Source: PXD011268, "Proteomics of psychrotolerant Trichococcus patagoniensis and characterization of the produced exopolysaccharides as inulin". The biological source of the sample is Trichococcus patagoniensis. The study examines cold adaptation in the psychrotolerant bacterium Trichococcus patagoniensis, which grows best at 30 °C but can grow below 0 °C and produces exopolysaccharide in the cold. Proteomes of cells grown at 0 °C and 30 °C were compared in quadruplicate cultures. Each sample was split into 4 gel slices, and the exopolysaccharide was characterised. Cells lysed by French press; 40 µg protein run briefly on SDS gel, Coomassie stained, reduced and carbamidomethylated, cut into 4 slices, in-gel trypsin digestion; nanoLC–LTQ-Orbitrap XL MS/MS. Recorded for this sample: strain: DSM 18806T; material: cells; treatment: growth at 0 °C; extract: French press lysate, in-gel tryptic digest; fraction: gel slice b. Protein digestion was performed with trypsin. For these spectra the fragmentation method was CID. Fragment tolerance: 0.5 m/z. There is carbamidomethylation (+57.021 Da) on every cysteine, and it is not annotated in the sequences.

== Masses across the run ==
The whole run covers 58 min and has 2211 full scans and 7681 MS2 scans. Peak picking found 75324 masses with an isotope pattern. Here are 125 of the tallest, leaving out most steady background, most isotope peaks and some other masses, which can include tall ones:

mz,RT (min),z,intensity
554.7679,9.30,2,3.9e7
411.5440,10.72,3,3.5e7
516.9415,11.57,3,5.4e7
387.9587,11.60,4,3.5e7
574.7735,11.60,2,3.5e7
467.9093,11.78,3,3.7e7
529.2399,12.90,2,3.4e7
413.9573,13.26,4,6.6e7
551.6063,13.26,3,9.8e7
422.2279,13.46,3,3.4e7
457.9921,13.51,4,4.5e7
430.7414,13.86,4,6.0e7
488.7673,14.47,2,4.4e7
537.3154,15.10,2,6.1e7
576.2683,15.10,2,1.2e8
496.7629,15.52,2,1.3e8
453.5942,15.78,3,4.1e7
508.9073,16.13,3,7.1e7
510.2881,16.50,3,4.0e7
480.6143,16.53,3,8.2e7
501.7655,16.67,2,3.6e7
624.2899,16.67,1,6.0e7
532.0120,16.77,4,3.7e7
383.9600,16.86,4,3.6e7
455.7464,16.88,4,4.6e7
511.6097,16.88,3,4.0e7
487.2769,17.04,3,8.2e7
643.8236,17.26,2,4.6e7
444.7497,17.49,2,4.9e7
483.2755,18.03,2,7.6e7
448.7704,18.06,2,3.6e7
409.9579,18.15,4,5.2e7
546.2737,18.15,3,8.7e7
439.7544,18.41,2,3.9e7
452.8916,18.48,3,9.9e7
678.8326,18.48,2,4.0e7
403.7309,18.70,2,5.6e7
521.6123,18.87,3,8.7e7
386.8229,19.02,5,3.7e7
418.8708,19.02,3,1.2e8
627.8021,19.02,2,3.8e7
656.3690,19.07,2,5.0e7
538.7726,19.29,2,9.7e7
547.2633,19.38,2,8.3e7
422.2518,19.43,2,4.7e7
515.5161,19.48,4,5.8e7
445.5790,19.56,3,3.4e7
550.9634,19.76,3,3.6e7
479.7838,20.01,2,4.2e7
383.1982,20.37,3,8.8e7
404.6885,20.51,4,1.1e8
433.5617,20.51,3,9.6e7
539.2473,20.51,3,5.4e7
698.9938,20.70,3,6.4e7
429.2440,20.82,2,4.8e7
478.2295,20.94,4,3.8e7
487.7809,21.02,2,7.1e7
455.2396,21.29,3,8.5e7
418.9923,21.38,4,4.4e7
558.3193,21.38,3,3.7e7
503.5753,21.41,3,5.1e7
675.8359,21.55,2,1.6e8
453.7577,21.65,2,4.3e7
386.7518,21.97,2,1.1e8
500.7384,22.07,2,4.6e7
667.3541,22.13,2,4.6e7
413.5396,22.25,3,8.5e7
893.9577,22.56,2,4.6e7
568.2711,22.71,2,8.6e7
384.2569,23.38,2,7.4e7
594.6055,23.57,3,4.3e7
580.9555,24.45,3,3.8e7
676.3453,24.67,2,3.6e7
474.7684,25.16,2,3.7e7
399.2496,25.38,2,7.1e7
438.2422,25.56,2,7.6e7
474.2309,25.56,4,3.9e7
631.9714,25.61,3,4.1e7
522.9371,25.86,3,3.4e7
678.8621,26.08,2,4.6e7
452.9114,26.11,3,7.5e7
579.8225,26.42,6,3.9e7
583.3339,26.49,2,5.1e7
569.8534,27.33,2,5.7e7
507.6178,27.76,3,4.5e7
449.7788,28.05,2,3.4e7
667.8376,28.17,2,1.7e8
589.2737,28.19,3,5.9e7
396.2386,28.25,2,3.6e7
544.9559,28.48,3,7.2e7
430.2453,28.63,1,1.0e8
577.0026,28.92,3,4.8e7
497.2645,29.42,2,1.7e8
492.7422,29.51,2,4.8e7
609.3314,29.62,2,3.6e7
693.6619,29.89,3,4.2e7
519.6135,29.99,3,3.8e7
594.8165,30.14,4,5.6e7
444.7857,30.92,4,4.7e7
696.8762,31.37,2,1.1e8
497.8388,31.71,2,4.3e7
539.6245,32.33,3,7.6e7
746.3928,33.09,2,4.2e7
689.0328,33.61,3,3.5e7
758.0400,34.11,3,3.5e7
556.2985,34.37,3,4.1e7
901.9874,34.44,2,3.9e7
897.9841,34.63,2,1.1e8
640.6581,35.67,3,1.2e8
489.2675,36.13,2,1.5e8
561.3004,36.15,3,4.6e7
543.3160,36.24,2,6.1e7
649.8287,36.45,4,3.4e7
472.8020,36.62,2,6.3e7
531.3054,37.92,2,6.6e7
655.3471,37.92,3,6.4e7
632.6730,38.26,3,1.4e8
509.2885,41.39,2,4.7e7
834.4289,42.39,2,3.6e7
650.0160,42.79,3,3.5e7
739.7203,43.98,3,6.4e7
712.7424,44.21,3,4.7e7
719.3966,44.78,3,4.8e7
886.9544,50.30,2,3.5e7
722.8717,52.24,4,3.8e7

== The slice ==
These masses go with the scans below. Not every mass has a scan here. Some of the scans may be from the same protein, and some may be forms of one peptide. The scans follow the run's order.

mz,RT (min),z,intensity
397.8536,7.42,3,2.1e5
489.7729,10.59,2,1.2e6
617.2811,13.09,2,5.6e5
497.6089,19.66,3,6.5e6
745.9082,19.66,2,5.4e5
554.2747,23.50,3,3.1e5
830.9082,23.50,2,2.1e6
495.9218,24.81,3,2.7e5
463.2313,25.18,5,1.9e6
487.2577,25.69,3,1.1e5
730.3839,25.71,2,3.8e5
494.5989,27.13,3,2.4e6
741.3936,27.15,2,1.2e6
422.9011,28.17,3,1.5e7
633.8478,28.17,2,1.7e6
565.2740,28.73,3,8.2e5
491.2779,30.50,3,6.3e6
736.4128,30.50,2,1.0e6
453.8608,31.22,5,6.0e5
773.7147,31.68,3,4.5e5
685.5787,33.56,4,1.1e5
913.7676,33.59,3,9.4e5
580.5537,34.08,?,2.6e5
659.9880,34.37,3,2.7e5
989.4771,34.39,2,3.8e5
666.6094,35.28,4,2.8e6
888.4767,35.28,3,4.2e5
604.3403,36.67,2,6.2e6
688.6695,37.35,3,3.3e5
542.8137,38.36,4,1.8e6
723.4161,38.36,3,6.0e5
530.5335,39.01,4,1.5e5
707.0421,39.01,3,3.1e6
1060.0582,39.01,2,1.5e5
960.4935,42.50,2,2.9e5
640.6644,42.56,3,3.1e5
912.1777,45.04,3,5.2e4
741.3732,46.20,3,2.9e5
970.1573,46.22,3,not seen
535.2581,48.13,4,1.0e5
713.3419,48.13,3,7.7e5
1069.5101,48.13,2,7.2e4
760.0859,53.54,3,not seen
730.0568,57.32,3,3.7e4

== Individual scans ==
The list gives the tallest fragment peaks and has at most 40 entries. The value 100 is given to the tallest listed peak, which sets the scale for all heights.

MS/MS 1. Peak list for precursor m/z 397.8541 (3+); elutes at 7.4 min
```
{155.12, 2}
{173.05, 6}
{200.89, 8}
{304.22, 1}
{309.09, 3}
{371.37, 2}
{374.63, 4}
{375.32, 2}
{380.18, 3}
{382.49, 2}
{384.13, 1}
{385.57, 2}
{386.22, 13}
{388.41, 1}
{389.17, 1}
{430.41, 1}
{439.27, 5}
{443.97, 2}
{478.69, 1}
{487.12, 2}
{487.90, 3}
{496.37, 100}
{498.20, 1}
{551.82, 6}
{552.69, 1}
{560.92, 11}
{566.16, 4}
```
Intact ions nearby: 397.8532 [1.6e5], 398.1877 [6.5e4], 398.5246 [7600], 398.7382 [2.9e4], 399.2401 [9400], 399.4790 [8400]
Interpretation: AENEMNKAER (very strong)
From: DNA gyrase subunit B (gyrB, A0A2T5IIJ3)
Fragment annotation:
mz,ion
309.09,y5 2+
374.63,y6 2+
439.27,y7 2+
496.37,y8 2+
560.92,y9 2+
200.89,b2
551.82,y9-H2O 2+
173.05,a2

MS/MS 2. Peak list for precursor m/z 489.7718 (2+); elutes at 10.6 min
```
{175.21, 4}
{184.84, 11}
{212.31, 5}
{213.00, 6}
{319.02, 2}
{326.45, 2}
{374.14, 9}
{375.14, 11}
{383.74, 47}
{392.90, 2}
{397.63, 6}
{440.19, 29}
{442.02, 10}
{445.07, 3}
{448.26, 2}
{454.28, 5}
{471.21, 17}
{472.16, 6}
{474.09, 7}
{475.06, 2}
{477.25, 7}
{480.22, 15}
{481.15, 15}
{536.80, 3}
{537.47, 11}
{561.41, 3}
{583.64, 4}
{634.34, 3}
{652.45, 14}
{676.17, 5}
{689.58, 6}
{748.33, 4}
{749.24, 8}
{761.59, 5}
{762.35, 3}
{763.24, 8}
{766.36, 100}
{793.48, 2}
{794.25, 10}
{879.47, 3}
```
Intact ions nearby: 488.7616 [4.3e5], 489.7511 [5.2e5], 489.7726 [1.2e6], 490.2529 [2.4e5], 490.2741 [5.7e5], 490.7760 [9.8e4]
Interpretation: VINDYAKR (very strong)
From: DNA gyrase subunit B (gyrB, A0A2T5IIJ3)
Fragment annotation:
mz,ion
175.21,y1
374.14,y3
537.47,y4
652.45,y5
766.36,y6
383.74,y6 2+
879.47,y7
440.19,y7 2+
213.00,b2
442.02,b4
676.17,b6
634.34,y5-H2O
748.33,y6-H2O
749.24,y6-NH3
184.84,a2

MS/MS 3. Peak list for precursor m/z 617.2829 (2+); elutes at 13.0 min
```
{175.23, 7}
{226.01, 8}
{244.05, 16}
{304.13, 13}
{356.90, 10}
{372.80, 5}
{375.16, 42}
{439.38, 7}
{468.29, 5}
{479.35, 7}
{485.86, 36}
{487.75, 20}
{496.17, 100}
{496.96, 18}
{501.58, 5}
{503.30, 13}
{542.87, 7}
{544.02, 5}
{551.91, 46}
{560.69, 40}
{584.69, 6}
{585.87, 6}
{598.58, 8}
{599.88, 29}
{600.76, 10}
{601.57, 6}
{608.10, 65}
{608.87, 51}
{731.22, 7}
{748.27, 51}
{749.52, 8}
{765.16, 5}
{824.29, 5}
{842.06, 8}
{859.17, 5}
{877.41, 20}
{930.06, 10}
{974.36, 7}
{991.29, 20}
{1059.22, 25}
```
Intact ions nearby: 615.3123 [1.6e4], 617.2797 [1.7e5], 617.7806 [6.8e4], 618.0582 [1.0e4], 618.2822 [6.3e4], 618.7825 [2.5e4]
Relative to scan 1, this peptide measures about 42.01 Da heavier. Recurring here: scan 1's y7 2+, y8 2+ and y9 2+.
Interpretation: [+42.0106]-AENEMNKAER (very strong)
From: DNA gyrase subunit B (gyrB, A0A2T5IIJ3)
Fragment annotation:
mz,ion
175.23,y1
304.13,y2
375.16,y3
503.30,y4
748.27,y6
877.41,y7
439.38,y7 2+
991.29,y8
496.17,y8 2+
560.69,y9 2+
356.90,b3
485.86,b4
930.06,b8
1059.22,b9
974.36,y8-NH3
468.29,b4-H2O
842.06,b7-NH3
608.10,precursor-H2O 2+

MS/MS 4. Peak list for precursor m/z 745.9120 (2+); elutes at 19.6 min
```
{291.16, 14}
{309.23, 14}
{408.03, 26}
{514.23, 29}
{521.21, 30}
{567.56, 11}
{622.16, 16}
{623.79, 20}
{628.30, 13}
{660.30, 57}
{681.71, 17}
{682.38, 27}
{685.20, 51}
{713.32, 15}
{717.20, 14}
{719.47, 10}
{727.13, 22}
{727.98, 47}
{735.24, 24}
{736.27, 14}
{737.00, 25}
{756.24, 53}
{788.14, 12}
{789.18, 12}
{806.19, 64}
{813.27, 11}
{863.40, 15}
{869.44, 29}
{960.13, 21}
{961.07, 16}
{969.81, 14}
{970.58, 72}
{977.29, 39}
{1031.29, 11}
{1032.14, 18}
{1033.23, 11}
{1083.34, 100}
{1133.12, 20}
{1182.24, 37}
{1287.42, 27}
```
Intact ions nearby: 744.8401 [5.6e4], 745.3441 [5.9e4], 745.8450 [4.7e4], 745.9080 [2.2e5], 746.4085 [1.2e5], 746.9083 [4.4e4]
Interpretation: NGHVITLAGNPNVGK (very strong)
From: Ferrous iron transport protein B (C8U37_10876, A0A2T5IL21)
Fragment annotation:
mz,ion
514.23,y5
628.30,y6
685.20,y7
756.24,y8
869.44,y9
970.58,y10
1083.34,y11
1182.24,y12
660.30,y13 2+
408.03,b4
521.21,b5
622.16,b6
735.24,b7
806.19,b8
863.40,b9
977.29,b10
1287.42,b13
291.16,b3-H2O
717.20,b7-H2O
788.14,b8-H2O
737.00,precursor-H2O 2+
736.27,b7 iso1

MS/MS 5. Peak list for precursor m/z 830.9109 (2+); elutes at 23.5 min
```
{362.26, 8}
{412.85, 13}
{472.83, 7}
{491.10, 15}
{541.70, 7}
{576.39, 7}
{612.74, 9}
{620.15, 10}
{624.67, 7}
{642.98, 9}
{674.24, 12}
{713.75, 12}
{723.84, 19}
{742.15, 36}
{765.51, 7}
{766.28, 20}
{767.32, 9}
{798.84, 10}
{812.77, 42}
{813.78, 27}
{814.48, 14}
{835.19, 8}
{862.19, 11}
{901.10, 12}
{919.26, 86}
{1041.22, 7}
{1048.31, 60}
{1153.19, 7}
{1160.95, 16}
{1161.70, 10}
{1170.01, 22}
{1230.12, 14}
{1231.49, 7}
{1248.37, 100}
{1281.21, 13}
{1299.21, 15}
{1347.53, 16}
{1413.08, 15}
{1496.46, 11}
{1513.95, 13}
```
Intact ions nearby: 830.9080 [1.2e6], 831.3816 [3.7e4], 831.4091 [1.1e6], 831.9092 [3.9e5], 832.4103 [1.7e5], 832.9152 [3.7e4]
Interpretation: EALVSLEGNQEENTK (very strong)
From: Ferrous iron transport protein B (C8U37_10876, A0A2T5IL21)
Fragment annotation:
mz,ion
491.10,y4
620.15,y5
862.19,y7
919.26,y8
1048.31,y9
1248.37,y11
624.67,y11 2+
1347.53,y12
674.24,y12 2+
766.28,y14 2+
742.15,b7
1041.22,b10
1231.49,y11-NH3
1496.46,b14-H2O

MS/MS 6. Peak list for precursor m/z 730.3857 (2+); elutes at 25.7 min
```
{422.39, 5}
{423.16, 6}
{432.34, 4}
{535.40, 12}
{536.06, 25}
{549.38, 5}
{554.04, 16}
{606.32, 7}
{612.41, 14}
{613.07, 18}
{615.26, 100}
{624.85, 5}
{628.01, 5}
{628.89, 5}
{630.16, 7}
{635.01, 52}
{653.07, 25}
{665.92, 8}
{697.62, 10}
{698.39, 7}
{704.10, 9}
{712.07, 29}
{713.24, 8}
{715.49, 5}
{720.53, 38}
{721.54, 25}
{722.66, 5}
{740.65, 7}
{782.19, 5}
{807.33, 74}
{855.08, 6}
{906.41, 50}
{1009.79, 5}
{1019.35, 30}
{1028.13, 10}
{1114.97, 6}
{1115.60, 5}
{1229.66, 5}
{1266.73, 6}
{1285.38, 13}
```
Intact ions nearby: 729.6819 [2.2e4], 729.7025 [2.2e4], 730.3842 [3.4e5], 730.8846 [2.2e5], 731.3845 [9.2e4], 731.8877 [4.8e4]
Interpretation: ETPIIVSCQSGLR (very strong)
From: NADPH-dependent 2,4-dienoyl-CoA reductase/sulfur reductase-like enzyme (C8U37_10398, A0A2T5IPG5)
Fragment annotation:
mz,ion
432.34,y4
807.33,y7
906.41,y8
1019.35,y9
1229.66,y11
615.26,y11 2+
665.92,y12 2+
554.04,b5
653.07,b6
1028.13,b9
1285.38,b12
606.32,y11-H2O 2+
423.16,b4-H2O
536.06,b5-H2O

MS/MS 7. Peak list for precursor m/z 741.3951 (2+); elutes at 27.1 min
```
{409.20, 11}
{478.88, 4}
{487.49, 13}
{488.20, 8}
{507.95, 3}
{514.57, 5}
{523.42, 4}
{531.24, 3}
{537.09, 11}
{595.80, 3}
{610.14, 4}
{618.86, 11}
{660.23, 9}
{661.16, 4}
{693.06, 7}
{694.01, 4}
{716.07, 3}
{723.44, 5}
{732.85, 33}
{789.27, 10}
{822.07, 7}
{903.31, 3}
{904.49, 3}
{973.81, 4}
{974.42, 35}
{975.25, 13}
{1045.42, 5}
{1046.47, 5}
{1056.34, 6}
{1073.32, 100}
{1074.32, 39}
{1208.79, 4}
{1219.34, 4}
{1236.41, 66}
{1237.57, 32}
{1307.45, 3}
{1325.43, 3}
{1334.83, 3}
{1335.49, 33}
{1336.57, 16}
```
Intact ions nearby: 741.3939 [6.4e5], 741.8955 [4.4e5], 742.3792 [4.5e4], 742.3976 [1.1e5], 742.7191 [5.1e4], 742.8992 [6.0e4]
Interpretation: RNFIEENAVYVK (very strong)
From: DNA gyrase subunit B (gyrB, A0A2T5IIJ3)
Fragment annotation:
mz,ion
409.20,y3
693.06,y6
822.07,y7
1325.43,y11
531.24,b4
660.23,b5
789.27,b6
903.31,b7
974.42,b8
487.49,b8 2+
1073.32,b9
537.09,b9 2+
1236.41,b10
618.86,b10 2+
1335.49,b11
1056.34,b9-NH3
1219.34,b10-NH3
1045.42,a9
661.16,b5 iso1
975.25,b8 iso1
1074.32,b9 iso1
1237.57,b10 iso1
1336.57,b11 iso1

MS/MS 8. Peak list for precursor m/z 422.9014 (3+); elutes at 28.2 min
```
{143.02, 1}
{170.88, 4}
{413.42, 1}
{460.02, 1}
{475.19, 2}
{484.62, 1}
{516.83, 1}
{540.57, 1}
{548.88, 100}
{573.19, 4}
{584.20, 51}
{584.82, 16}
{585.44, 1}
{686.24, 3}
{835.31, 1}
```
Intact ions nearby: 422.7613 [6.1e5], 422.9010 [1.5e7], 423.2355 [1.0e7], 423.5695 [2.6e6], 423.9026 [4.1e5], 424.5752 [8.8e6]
Interpretation: VAFNLDKNFAK (strong)
From: Ferrous iron transport protein B (C8U37_10876, A0A2T5IL21)
Fragment annotation:
mz,ion
548.88,y9 2+
584.20,y10 2+
170.88,b2

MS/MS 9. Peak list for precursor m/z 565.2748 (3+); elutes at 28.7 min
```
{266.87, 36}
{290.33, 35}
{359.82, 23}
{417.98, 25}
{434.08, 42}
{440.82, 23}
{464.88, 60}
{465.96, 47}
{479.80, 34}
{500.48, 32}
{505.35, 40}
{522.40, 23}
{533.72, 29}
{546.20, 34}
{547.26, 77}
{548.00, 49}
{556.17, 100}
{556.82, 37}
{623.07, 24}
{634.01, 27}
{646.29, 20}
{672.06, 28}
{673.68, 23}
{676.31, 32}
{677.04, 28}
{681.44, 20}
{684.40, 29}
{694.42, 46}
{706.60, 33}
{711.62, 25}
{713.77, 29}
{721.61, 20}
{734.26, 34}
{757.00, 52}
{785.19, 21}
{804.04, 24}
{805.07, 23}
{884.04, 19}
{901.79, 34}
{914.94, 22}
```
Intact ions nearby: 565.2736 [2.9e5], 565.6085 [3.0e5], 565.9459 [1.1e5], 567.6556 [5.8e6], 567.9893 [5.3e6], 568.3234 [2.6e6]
Interpretation: unassigned

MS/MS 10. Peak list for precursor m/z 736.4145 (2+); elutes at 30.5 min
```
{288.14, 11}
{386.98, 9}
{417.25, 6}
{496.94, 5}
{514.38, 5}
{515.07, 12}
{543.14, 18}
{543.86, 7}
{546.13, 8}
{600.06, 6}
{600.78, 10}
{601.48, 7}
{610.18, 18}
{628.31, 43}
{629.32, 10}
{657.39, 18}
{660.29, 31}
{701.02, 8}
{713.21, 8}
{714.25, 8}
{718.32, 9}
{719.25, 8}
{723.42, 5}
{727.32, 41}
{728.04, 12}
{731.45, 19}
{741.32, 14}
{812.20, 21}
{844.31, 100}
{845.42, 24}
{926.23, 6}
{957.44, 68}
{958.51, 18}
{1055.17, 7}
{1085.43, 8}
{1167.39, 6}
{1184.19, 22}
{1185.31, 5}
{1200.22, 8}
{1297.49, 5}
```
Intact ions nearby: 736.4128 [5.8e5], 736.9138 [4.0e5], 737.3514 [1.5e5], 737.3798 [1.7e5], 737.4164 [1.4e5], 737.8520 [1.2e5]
Interpretation: ASIDKILANEEIR (very strong)
From: DNA gyrase subunit B (gyrB, A0A2T5IIJ3)
Fragment annotation:
mz,ion
288.14,y2
417.25,y3
546.13,y4
660.29,y5
731.45,y6
844.31,y7
957.44,y8
1085.43,y9
543.14,y9 2+
600.78,y10 2+
657.39,y11 2+
701.02,y12 2+
386.98,b4
515.07,b5
628.31,b6
741.32,b7
812.20,b8
926.23,b9
1297.49,b12
714.25,y6-NH3
496.94,b5-H2O
610.18,b6-H2O
723.42,b7-H2O
1167.39,b11-NH3
727.32,precursor-H2O 2+
629.32,b6 iso1
845.42,y7 iso1
958.51,y8 iso1

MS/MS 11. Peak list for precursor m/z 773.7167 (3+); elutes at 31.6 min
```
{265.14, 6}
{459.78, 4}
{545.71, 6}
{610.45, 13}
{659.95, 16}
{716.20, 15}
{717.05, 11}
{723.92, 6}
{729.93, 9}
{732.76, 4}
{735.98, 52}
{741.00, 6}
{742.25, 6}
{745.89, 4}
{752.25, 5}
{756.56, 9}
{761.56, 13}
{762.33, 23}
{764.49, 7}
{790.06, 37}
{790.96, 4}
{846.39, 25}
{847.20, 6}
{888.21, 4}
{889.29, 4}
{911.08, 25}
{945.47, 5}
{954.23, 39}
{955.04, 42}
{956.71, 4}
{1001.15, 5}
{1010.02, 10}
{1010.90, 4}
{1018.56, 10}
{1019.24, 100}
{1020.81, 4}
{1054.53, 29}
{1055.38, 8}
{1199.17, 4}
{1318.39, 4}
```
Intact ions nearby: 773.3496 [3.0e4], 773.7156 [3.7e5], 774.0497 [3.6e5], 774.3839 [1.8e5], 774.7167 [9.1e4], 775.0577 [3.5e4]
Interpretation: NPAESELFIVEGDSAGGSAKQGR (very strong)
From: DNA gyrase subunit B (gyrB, A0A2T5IIJ3)
Fragment annotation:
mz,ion
459.78,y10 2+
545.71,y12 2+
610.45,y13 2+
659.95,y14 2+
716.20,y15 2+
790.06,y16 2+
846.39,y17 2+
911.08,y18 2+
954.23,y19 2+
1019.24,y20 2+
1054.53,y21 2+
888.21,b8
945.47,y19-H2O 2+
1010.02,y20-H2O 2+
729.93,y22-H2O 3+
265.14,b3-H2O
735.98,y22 3+ or b14-H2O 2+

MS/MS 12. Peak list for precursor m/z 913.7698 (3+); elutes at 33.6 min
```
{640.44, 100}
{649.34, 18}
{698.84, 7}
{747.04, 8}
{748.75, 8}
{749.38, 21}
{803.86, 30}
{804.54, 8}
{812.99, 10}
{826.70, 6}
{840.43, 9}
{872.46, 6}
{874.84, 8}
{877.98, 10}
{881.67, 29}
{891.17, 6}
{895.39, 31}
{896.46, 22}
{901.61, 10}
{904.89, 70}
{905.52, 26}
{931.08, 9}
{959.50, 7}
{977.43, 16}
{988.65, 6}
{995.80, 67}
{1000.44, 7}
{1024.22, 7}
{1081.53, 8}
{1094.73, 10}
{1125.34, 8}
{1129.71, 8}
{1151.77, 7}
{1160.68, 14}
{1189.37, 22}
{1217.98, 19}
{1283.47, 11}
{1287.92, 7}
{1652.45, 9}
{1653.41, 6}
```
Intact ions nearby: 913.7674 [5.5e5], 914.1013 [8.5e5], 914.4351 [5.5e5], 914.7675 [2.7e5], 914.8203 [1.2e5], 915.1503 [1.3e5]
Interpretation: LADCSSKNPAESELFIVEGDSAGGSAK (strong)
From: DNA gyrase subunit B (gyrB, A0A2T5IIJ3)
Fragment annotation:
mz,ion
749.38,y9
977.43,y11
881.67,b16 2+
995.80,b18 2+
1125.34,b21 2+
1189.37,b23 2+
1217.98,b24 2+
959.50,y11-H2O
874.84,y18-H2O 2+

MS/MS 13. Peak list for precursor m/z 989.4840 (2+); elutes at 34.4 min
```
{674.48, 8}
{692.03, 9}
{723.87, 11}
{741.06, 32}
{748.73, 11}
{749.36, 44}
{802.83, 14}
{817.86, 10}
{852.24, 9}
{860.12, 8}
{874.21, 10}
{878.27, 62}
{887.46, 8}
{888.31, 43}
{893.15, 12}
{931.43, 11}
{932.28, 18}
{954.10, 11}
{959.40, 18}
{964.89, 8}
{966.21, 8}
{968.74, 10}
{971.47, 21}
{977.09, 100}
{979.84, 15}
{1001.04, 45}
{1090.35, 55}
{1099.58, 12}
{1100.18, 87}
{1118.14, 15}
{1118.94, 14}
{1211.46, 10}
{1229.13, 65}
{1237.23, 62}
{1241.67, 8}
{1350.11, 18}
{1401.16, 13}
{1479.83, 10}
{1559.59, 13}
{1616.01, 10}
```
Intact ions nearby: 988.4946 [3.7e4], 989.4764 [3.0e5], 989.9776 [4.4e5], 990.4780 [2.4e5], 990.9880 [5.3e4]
Interpretation: NPAESELFIVEGDSAGGSAK (very strong)
From: DNA gyrase subunit B (gyrB, A0A2T5IIJ3)
Fragment annotation:
mz,ion
692.03,y8
749.36,y9
878.27,y10
977.09,y11
1090.35,y12
1237.23,y13
932.28,y19 2+
741.06,b7
888.31,b8
1001.04,b9
1100.18,b10
1229.13,b11
1401.16,b13
1559.59,b15
723.87,b7-NH3

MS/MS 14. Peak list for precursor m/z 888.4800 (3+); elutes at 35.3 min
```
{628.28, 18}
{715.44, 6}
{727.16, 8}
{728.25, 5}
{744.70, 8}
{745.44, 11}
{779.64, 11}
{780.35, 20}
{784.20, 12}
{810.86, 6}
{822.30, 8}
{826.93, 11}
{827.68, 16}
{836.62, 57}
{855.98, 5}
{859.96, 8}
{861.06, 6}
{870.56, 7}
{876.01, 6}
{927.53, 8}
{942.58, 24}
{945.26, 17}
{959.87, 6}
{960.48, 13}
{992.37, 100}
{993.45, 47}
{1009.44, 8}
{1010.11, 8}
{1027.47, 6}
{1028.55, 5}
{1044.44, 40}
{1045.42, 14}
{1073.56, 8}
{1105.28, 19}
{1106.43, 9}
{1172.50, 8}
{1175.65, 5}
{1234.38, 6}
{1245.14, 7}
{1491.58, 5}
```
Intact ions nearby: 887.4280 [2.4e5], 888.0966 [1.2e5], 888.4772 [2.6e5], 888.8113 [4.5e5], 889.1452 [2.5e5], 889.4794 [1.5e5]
Interpretation: ALEGFKVSIVKEQELPDGNFSTVR (very strong)
From: phosphoglucomutase (alpha-D-glucose-1,6-bisphosphate-dependent) (C8U37_10249, A0A2T5IQ57)
Fragment annotation:
mz,ion
780.35,y7
992.37,y9
1105.28,y10
1234.38,y11
1491.58,y13
810.86,y14 2+
859.96,y15 2+
960.48,y17 2+
1009.44,y18 2+
1073.56,y19 2+
1175.65,y21 2+
784.20,y21 3+
745.44,b7
945.26,b9
1044.44,b10
1172.50,b11
715.44,b13 2+
779.64,b14 2+
836.62,b15 2+
942.58,b17 2+
1245.14,b23 2+
628.28,b6-H2O
727.16,b7-H2O
927.53,b9-H2O
1027.47,b10-NH3
876.01,b16-H2O 2+
993.45,y9 iso1
1045.42,b10 iso1
1106.43,y10 iso1

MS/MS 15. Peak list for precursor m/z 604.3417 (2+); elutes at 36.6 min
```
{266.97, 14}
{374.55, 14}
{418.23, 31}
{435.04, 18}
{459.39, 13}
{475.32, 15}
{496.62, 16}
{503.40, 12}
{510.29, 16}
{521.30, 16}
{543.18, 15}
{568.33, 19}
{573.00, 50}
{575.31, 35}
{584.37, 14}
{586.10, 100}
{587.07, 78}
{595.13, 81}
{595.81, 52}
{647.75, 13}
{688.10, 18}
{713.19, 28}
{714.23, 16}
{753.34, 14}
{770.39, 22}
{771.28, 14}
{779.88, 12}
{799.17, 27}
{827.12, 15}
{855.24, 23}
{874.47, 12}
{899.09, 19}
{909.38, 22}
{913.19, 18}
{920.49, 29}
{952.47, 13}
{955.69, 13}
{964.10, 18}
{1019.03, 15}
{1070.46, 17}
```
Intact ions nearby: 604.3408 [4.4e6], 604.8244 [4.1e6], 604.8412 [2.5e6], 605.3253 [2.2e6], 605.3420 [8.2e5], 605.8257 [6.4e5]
Interpretation: STVFNQLTGLK (weak)
From: Ferrous iron transport protein B (C8U37_10876, A0A2T5IL21), if the peptide is right
Fragment annotation:
mz,ion
418.23,y4
920.49,y8
510.29,y9 2+
435.04,b4
874.47,b8-NH3
595.13,precursor-H2O 2+

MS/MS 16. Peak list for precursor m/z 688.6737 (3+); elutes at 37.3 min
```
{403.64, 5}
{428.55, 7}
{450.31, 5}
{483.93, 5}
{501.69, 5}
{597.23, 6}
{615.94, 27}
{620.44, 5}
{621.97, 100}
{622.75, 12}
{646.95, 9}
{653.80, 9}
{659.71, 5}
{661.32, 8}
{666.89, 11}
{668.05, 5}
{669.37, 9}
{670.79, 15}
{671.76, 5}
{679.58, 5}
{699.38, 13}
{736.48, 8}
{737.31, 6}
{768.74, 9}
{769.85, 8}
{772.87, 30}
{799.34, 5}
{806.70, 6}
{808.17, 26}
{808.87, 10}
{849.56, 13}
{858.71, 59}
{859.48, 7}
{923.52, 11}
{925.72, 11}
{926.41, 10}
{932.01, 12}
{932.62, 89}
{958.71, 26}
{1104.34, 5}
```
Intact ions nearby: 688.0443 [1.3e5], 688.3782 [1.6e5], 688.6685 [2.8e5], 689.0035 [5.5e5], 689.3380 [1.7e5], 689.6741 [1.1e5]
Interpretation: SLFTAM[+15.9949]GTGFGGDFDVAKAR (strong)
From: DNA gyrase subunit B (gyrB, A0A2T5IIJ3)
Fragment annotation:
mz,ion
403.64,y7 2+
620.44,y12 2+
670.79,y13 2+
699.38,y14 2+
772.87,y15 2+
808.87,y16 2+
858.71,y17 2+
932.62,y18 2+
621.97,y18 3+
799.34,y16-H2O 2+
923.52,y18-H2O 2+

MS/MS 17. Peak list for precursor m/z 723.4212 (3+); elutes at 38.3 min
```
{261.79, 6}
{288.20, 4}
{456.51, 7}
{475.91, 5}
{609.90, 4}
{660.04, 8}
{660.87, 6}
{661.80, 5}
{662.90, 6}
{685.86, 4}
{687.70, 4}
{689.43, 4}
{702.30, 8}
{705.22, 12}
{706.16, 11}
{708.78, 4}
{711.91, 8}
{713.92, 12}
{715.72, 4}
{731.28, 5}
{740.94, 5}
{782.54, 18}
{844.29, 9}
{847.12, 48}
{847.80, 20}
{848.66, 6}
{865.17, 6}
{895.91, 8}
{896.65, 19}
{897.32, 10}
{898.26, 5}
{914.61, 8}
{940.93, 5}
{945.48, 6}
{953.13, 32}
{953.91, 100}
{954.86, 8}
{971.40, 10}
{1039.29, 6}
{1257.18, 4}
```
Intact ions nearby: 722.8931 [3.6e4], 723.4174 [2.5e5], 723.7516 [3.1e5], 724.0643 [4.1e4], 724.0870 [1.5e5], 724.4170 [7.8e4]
Against scan 10, this peptide measures about 696.43 Da heavier. Shared peaks include scan 10's y2, y6 and y7.
Interpretation: ILNVEKASIDKILANEEIR (strong)
From: DNA gyrase subunit B (gyrB, A0A2T5IIJ3)
Fragment annotation:
mz,ion
288.20,y2
731.28,y6
844.29,y7
865.17,y15 2+
914.61,y16 2+
971.40,y17 2+
685.86,y18 3+
662.90,b12 2+
940.93,b17 2+
475.91,b9-H2O 2+

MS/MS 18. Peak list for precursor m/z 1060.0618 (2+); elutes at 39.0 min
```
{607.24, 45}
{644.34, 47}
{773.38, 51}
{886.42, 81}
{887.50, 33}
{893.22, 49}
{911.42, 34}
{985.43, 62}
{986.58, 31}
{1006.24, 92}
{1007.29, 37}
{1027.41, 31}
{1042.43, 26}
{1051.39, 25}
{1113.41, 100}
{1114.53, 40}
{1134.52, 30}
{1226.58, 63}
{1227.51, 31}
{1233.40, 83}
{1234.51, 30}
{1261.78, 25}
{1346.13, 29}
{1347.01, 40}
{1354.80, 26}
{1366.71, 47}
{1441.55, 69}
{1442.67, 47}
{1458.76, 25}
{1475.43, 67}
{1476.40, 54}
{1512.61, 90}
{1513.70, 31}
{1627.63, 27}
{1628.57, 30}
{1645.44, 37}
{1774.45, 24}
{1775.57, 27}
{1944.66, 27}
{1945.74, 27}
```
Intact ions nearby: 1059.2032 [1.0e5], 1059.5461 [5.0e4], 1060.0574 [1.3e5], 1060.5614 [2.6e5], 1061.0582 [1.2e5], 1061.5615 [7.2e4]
Interpretation: AKEYDASQIQVLEGLEAVR (very strong)
From: DNA gyrase subunit B (gyrB, A0A2T5IIJ3)
Fragment annotation:
mz,ion
644.34,y6
773.38,y7
886.42,y8
985.43,y9
1113.41,y10
1226.58,y11
1354.80,y12
1441.55,y13
1512.61,y14
607.24,b5
893.22,b8
1006.24,b9
1134.52,b10
1233.40,b11
1475.43,b13
1645.44,b15
1774.45,b16
1944.66,b18
1628.57,b15-NH3
1627.63,y15 or b15-H2O
887.50,y8 iso1
986.58,y9 iso1
1007.29,b9 iso1
1114.53,y10 iso1
1227.51,y11 iso1
1234.51,b11 iso1
1442.67,y13 iso1
1476.40,b13 iso1
1513.70,y14 iso1
1775.57,b16 iso1
1945.74,b18 iso1

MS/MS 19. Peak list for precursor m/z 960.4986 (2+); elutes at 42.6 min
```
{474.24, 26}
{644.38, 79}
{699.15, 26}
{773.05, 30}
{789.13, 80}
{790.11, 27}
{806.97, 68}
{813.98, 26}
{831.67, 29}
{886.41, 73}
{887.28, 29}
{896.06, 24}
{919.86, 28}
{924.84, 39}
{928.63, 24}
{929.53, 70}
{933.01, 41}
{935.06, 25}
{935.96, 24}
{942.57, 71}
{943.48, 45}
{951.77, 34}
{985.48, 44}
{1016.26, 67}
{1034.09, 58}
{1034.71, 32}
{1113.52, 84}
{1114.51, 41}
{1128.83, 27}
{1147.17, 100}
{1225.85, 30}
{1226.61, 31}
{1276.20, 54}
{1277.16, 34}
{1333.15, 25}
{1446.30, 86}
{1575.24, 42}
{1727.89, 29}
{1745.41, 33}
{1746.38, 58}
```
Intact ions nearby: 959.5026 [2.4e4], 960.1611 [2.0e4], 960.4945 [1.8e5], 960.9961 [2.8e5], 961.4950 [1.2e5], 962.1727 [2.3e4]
Relative to scan 18, this peptide measures about 199.13 Da lighter. The peaks in common include scan 18's y6, y7, y8, y9, y10 and y11. Shifted by that mass: scan 18's b9 to 806.97 (b7 here), b10 to 935.06 (b8 here), b11 to 1034.09 (b9 here), b13 to 1276.20 (b11 here), b15 to 1446.30 (b13 here).
Interpretation: EYDASQIQVLEGLEAVR (very strong)
From: DNA gyrase subunit B (gyrB, A0A2T5IIJ3)
Fragment annotation:
mz,ion
474.24,y4
644.38,y6
773.05,y7
886.41,y8
985.48,y9
1113.52,y10
1226.61,y11
896.06,y16 2+
806.97,b7
935.06,b8
1034.09,b9
1147.17,b10
1276.20,b11
1333.15,b12
1446.30,b13
1745.41,b16
789.13,b7-H2O
1016.26,b9-H2O
887.28,y8 iso1
1114.51,y10 iso1
1277.16,b11 iso1

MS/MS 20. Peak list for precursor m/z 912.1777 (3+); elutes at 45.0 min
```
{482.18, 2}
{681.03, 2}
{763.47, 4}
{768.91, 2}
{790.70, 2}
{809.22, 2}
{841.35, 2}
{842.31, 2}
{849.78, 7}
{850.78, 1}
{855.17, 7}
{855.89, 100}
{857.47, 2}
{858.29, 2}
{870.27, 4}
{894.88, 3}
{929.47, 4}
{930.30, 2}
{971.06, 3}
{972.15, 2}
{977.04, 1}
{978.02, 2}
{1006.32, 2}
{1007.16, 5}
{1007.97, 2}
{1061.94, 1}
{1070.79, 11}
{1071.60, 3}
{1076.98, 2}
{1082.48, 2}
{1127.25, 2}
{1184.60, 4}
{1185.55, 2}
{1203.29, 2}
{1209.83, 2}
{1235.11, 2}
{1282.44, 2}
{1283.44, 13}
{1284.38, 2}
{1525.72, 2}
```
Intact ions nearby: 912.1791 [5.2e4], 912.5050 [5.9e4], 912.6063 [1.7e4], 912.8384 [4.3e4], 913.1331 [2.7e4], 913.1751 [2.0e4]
Interpretation: GIPVDIQATTGRPAVETVFTVLHAGGK (very strong)
From: DNA gyrase subunit B (gyrB, A0A2T5IIJ3)
Fragment annotation:
mz,ion
929.47,y9
763.47,y15 2+
870.27,y17 2+
971.06,y19 2+
1070.79,y21 2+
1184.60,y23 2+
855.89,y25 3+
930.30,y9 iso1

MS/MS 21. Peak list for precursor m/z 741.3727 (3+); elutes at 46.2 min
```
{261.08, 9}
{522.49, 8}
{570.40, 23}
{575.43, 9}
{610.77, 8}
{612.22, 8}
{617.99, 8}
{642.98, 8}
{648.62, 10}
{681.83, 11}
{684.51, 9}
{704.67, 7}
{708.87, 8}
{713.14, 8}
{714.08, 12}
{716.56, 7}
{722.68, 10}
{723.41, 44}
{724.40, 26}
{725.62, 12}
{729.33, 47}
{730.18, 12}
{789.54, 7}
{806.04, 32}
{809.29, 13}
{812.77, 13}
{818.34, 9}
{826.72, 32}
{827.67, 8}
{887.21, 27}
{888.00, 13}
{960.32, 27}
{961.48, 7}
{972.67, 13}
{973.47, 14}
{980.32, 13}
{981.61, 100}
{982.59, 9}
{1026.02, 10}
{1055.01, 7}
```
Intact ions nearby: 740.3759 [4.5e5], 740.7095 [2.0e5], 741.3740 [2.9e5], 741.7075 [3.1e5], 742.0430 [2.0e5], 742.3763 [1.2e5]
Interpretation: LFSTYFDKFLM[+15.9949]ENPQVAR (very strong)
From: DNA gyrase subunit B (gyrB, A0A2T5IIJ3)
Fragment annotation:
mz,ion
570.40,y5
684.51,y6
960.32,y8
610.77,y10 2+
806.04,y13 2+
981.61,y16 2+
1055.01,y17 2+
261.08,b2
612.22,b5
575.43,b9 2+
826.72,b13 2+
723.41,y12-H2O 2+
972.67,y16-H2O 2+
961.48,y8 iso1

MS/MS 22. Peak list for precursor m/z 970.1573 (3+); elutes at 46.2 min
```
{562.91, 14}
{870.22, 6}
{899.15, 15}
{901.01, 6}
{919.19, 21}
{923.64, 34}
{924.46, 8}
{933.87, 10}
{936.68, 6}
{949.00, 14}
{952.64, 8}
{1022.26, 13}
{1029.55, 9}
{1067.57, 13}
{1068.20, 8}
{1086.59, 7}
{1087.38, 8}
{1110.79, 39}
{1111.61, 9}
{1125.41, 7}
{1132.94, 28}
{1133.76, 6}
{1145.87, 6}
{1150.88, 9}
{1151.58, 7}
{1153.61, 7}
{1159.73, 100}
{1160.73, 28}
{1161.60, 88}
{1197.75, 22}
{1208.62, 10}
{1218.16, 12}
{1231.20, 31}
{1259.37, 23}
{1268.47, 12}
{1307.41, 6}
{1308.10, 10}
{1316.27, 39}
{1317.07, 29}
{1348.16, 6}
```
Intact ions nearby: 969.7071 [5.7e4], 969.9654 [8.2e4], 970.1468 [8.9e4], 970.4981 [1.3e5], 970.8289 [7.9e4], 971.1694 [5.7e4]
Interpretation: YLDTDQELEEYLASIPDSPKPSIQR at M+1 (strong); YLDTDQ[+0.9840]ELEEYLASIPDSPKPSIQR (very weak)
Deamidation and a 13C precursor both add about 1 Da.
From: DNA gyrase subunit B (gyrB, A0A2T5IIJ3)
Fragment annotation, assuming the first:
mz,ion
562.91,y10 2+
901.01,y16 2+
1022.26,y18 2+
1086.59,y19 2+
1150.88,y20 2+
1316.27,y23 2+

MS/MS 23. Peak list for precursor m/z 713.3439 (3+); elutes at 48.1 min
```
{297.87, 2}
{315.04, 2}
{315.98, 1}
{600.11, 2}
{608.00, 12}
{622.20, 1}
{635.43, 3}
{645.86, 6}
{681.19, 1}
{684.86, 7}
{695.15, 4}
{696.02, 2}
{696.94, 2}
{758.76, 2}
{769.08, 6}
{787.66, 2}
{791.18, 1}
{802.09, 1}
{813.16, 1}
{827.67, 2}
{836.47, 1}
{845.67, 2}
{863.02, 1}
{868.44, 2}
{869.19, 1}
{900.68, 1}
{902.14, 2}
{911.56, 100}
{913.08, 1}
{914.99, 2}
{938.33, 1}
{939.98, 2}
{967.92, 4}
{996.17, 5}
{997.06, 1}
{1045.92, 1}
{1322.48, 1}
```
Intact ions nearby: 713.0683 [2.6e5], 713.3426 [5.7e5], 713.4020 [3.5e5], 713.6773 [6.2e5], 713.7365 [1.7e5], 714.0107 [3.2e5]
Interpretation: NHSQQFAEDAAAVFSSMGIK (very strong)
From: phosphoglucomutase (alpha-D-glucose-1,6-bisphosphate-dependent) (C8U37_10249, A0A2T5IQ57)
Fragment annotation:
mz,ion
769.08,y7
600.11,b11 2+
911.56,b17 2+
608.00,b17 3+
939.98,b18 2+
996.17,b19 2+

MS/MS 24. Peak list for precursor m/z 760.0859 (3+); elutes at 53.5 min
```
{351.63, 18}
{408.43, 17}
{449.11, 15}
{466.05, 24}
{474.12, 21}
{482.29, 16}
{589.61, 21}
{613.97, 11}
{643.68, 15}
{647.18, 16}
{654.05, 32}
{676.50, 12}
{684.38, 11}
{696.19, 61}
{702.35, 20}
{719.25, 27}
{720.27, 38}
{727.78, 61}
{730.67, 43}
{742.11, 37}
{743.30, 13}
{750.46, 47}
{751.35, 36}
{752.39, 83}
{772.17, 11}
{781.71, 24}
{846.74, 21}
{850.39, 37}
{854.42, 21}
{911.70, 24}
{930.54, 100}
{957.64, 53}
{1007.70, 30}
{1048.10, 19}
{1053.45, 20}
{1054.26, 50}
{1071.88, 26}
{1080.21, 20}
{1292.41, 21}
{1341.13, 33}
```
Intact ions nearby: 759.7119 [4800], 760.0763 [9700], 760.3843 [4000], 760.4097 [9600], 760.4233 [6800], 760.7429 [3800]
Interpretation: no confident match

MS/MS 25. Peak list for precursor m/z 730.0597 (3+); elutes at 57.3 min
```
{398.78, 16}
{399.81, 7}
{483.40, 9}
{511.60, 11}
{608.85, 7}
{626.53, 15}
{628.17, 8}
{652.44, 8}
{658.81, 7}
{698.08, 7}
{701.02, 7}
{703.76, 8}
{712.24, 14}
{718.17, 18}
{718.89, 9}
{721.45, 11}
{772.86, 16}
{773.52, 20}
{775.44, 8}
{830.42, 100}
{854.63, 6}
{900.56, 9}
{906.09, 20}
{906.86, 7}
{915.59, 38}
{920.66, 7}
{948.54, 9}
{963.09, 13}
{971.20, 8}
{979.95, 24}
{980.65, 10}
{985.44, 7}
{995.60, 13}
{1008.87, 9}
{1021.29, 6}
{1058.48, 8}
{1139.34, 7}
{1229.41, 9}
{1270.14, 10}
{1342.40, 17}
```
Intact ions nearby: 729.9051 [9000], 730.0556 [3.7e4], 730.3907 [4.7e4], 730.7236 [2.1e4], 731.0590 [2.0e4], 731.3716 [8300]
Interpretation: QTEGLDDLMATLAKVVAGEVK (strong)
From: Ferrous iron transport protein B (C8U37_10876, A0A2T5IL21)
Fragment annotation:
mz,ion
900.56,y9
658.81,y13 2+
772.86,y15 2+
830.42,y16 2+
915.59,y18 2+
979.95,y19 2+
995.60,y10-H2O
971.20,y19-H2O 2+
985.44,b9-H2O
963.09,b19-H2O 2+

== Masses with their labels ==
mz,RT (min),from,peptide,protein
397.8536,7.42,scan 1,AENEMNKAER,gyrB
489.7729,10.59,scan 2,VINDYAKR,gyrB
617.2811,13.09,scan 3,[+42.0106]-AENEMNKAER,gyrB
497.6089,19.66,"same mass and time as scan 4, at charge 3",NGHVITLAGNPNVGK,Ferrous iron transport protein B (A0A2T5IL21)
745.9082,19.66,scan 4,NGHVITLAGNPNVGK,Ferrous iron transport protein B (A0A2T5IL21)
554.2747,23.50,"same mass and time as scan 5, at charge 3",EALVSLEGNQEENTK,Ferrous iron transport protein B (A0A2T5IL21)
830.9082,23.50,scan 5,EALVSLEGNQEENTK,Ferrous iron transport protein B (A0A2T5IL21)
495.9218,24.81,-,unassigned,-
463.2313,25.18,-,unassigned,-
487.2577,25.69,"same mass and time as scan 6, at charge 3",ETPIIVSCQSGLR,"NADPH-dependent 2,4-dienoyl-CoA reductase/sulfur reductase-like enzyme (A0A2T5IPG5)"
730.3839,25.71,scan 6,ETPIIVSCQSGLR,"NADPH-dependent 2,4-dienoyl-CoA reductase/sulfur reductase-like enzyme (A0A2T5IPG5)"
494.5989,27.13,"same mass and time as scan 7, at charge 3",RNFIEENAVYVK,gyrB
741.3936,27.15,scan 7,RNFIEENAVYVK,gyrB
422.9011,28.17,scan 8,VAFNLDKNFAK,Ferrous iron transport protein B (A0A2T5IL21)
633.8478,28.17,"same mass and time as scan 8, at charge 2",VAFNLDKNFAK,Ferrous iron transport protein B (A0A2T5IL21)
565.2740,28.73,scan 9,unassigned,-
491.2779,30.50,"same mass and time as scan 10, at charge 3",ASIDKILANEEIR,gyrB
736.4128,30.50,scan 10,ASIDKILANEEIR,gyrB
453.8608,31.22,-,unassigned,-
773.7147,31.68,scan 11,NPAESELFIVEGDSAGGSAKQGR,gyrB
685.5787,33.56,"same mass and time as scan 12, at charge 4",LADCSSKNPAESELFIVEGDSAGGSAK,gyrB
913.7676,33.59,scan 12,LADCSSKNPAESELFIVEGDSAGGSAK,gyrB
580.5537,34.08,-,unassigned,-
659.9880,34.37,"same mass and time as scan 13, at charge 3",NPAESELFIVEGDSAGGSAK,gyrB
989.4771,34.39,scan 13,NPAESELFIVEGDSAGGSAK,gyrB
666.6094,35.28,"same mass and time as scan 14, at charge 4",ALEGFKVSIVKEQELPDGNFSTVR,"phosphoglucomutase (alpha-D-glucose-1,6-bisphosphate-dependent) (A0A2T5IQ57)"
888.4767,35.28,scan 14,ALEGFKVSIVKEQELPDGNFSTVR,"phosphoglucomutase (alpha-D-glucose-1,6-bisphosphate-dependent) (A0A2T5IQ57)"
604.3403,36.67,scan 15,STVFNQLTGLK (uncertain),"Ferrous iron transport protein B (A0A2T5IL21), if the peptide is right"
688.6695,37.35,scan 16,SLFTAM[+15.9949]GTGFGGDFDVAKAR,gyrB
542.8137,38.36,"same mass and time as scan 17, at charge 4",ILNVEKASIDKILANEEIR,gyrB
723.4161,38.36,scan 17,ILNVEKASIDKILANEEIR,gyrB
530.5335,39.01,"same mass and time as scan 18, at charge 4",AKEYDASQIQVLEGLEAVR,gyrB
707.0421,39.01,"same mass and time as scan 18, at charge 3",AKEYDASQIQVLEGLEAVR,gyrB
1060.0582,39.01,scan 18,AKEYDASQIQVLEGLEAVR,gyrB
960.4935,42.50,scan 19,EYDASQIQVLEGLEAVR,gyrB
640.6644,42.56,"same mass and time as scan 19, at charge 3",EYDASQIQVLEGLEAVR,gyrB
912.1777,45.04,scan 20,GIPVDIQATTGRPAVETVFTVLHAGGK,gyrB
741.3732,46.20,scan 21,LFSTYFDKFLM[+15.9949]ENPQVAR,gyrB
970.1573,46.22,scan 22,YLDTDQELEEYLASIPDSPKPSIQR at M+1,gyrB
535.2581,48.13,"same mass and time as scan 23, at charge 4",NHSQQFAEDAAAVFSSMGIK,"phosphoglucomutase (alpha-D-glucose-1,6-bisphosphate-dependent) (A0A2T5IQ57)"
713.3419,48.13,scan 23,NHSQQFAEDAAAVFSSMGIK,"phosphoglucomutase (alpha-D-glucose-1,6-bisphosphate-dependent) (A0A2T5IQ57)"
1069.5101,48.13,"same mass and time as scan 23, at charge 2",NHSQQFAEDAAAVFSSMGIK,"phosphoglucomutase (alpha-D-glucose-1,6-bisphosphate-dependent) (A0A2T5IQ57)"
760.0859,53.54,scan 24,unassigned,-
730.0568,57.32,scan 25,QTEGLDDLMATLAKVVAGEVK,Ferrous iron transport protein B (A0A2T5IL21)

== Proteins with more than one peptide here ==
- Scans 1, 2, 3, 7, 10, 11, 12, 13, 16, 17, 18, 19, 20, 21 and 22: 14 peptides of DNA gyrase subunit B (gyrB, A0A2T5IIJ3). These scans cover residues 2-30, 86-112, 303-310, 363-380, 418-447, 461-499, 555-579 and 630-641 of its 645 residues.
- Scans 4, 5, 8 and 25: 4 peptides of Ferrous iron transport protein B (C8U37_10876, A0A2T5IL21). These scans cover residues 12-26, 158-178, 185-199 and 329-339 of its 632 residues. Scan 15 may belong here too.
- Scans 14 and 23: 2 peptides of phosphoglucomutase (alpha-D-glucose-1,6-bisphosphate-dependent) (C8U37_10249, A0A2T5IQ57). These scans cover residues 89-108 and 232-255 of its 541 residues.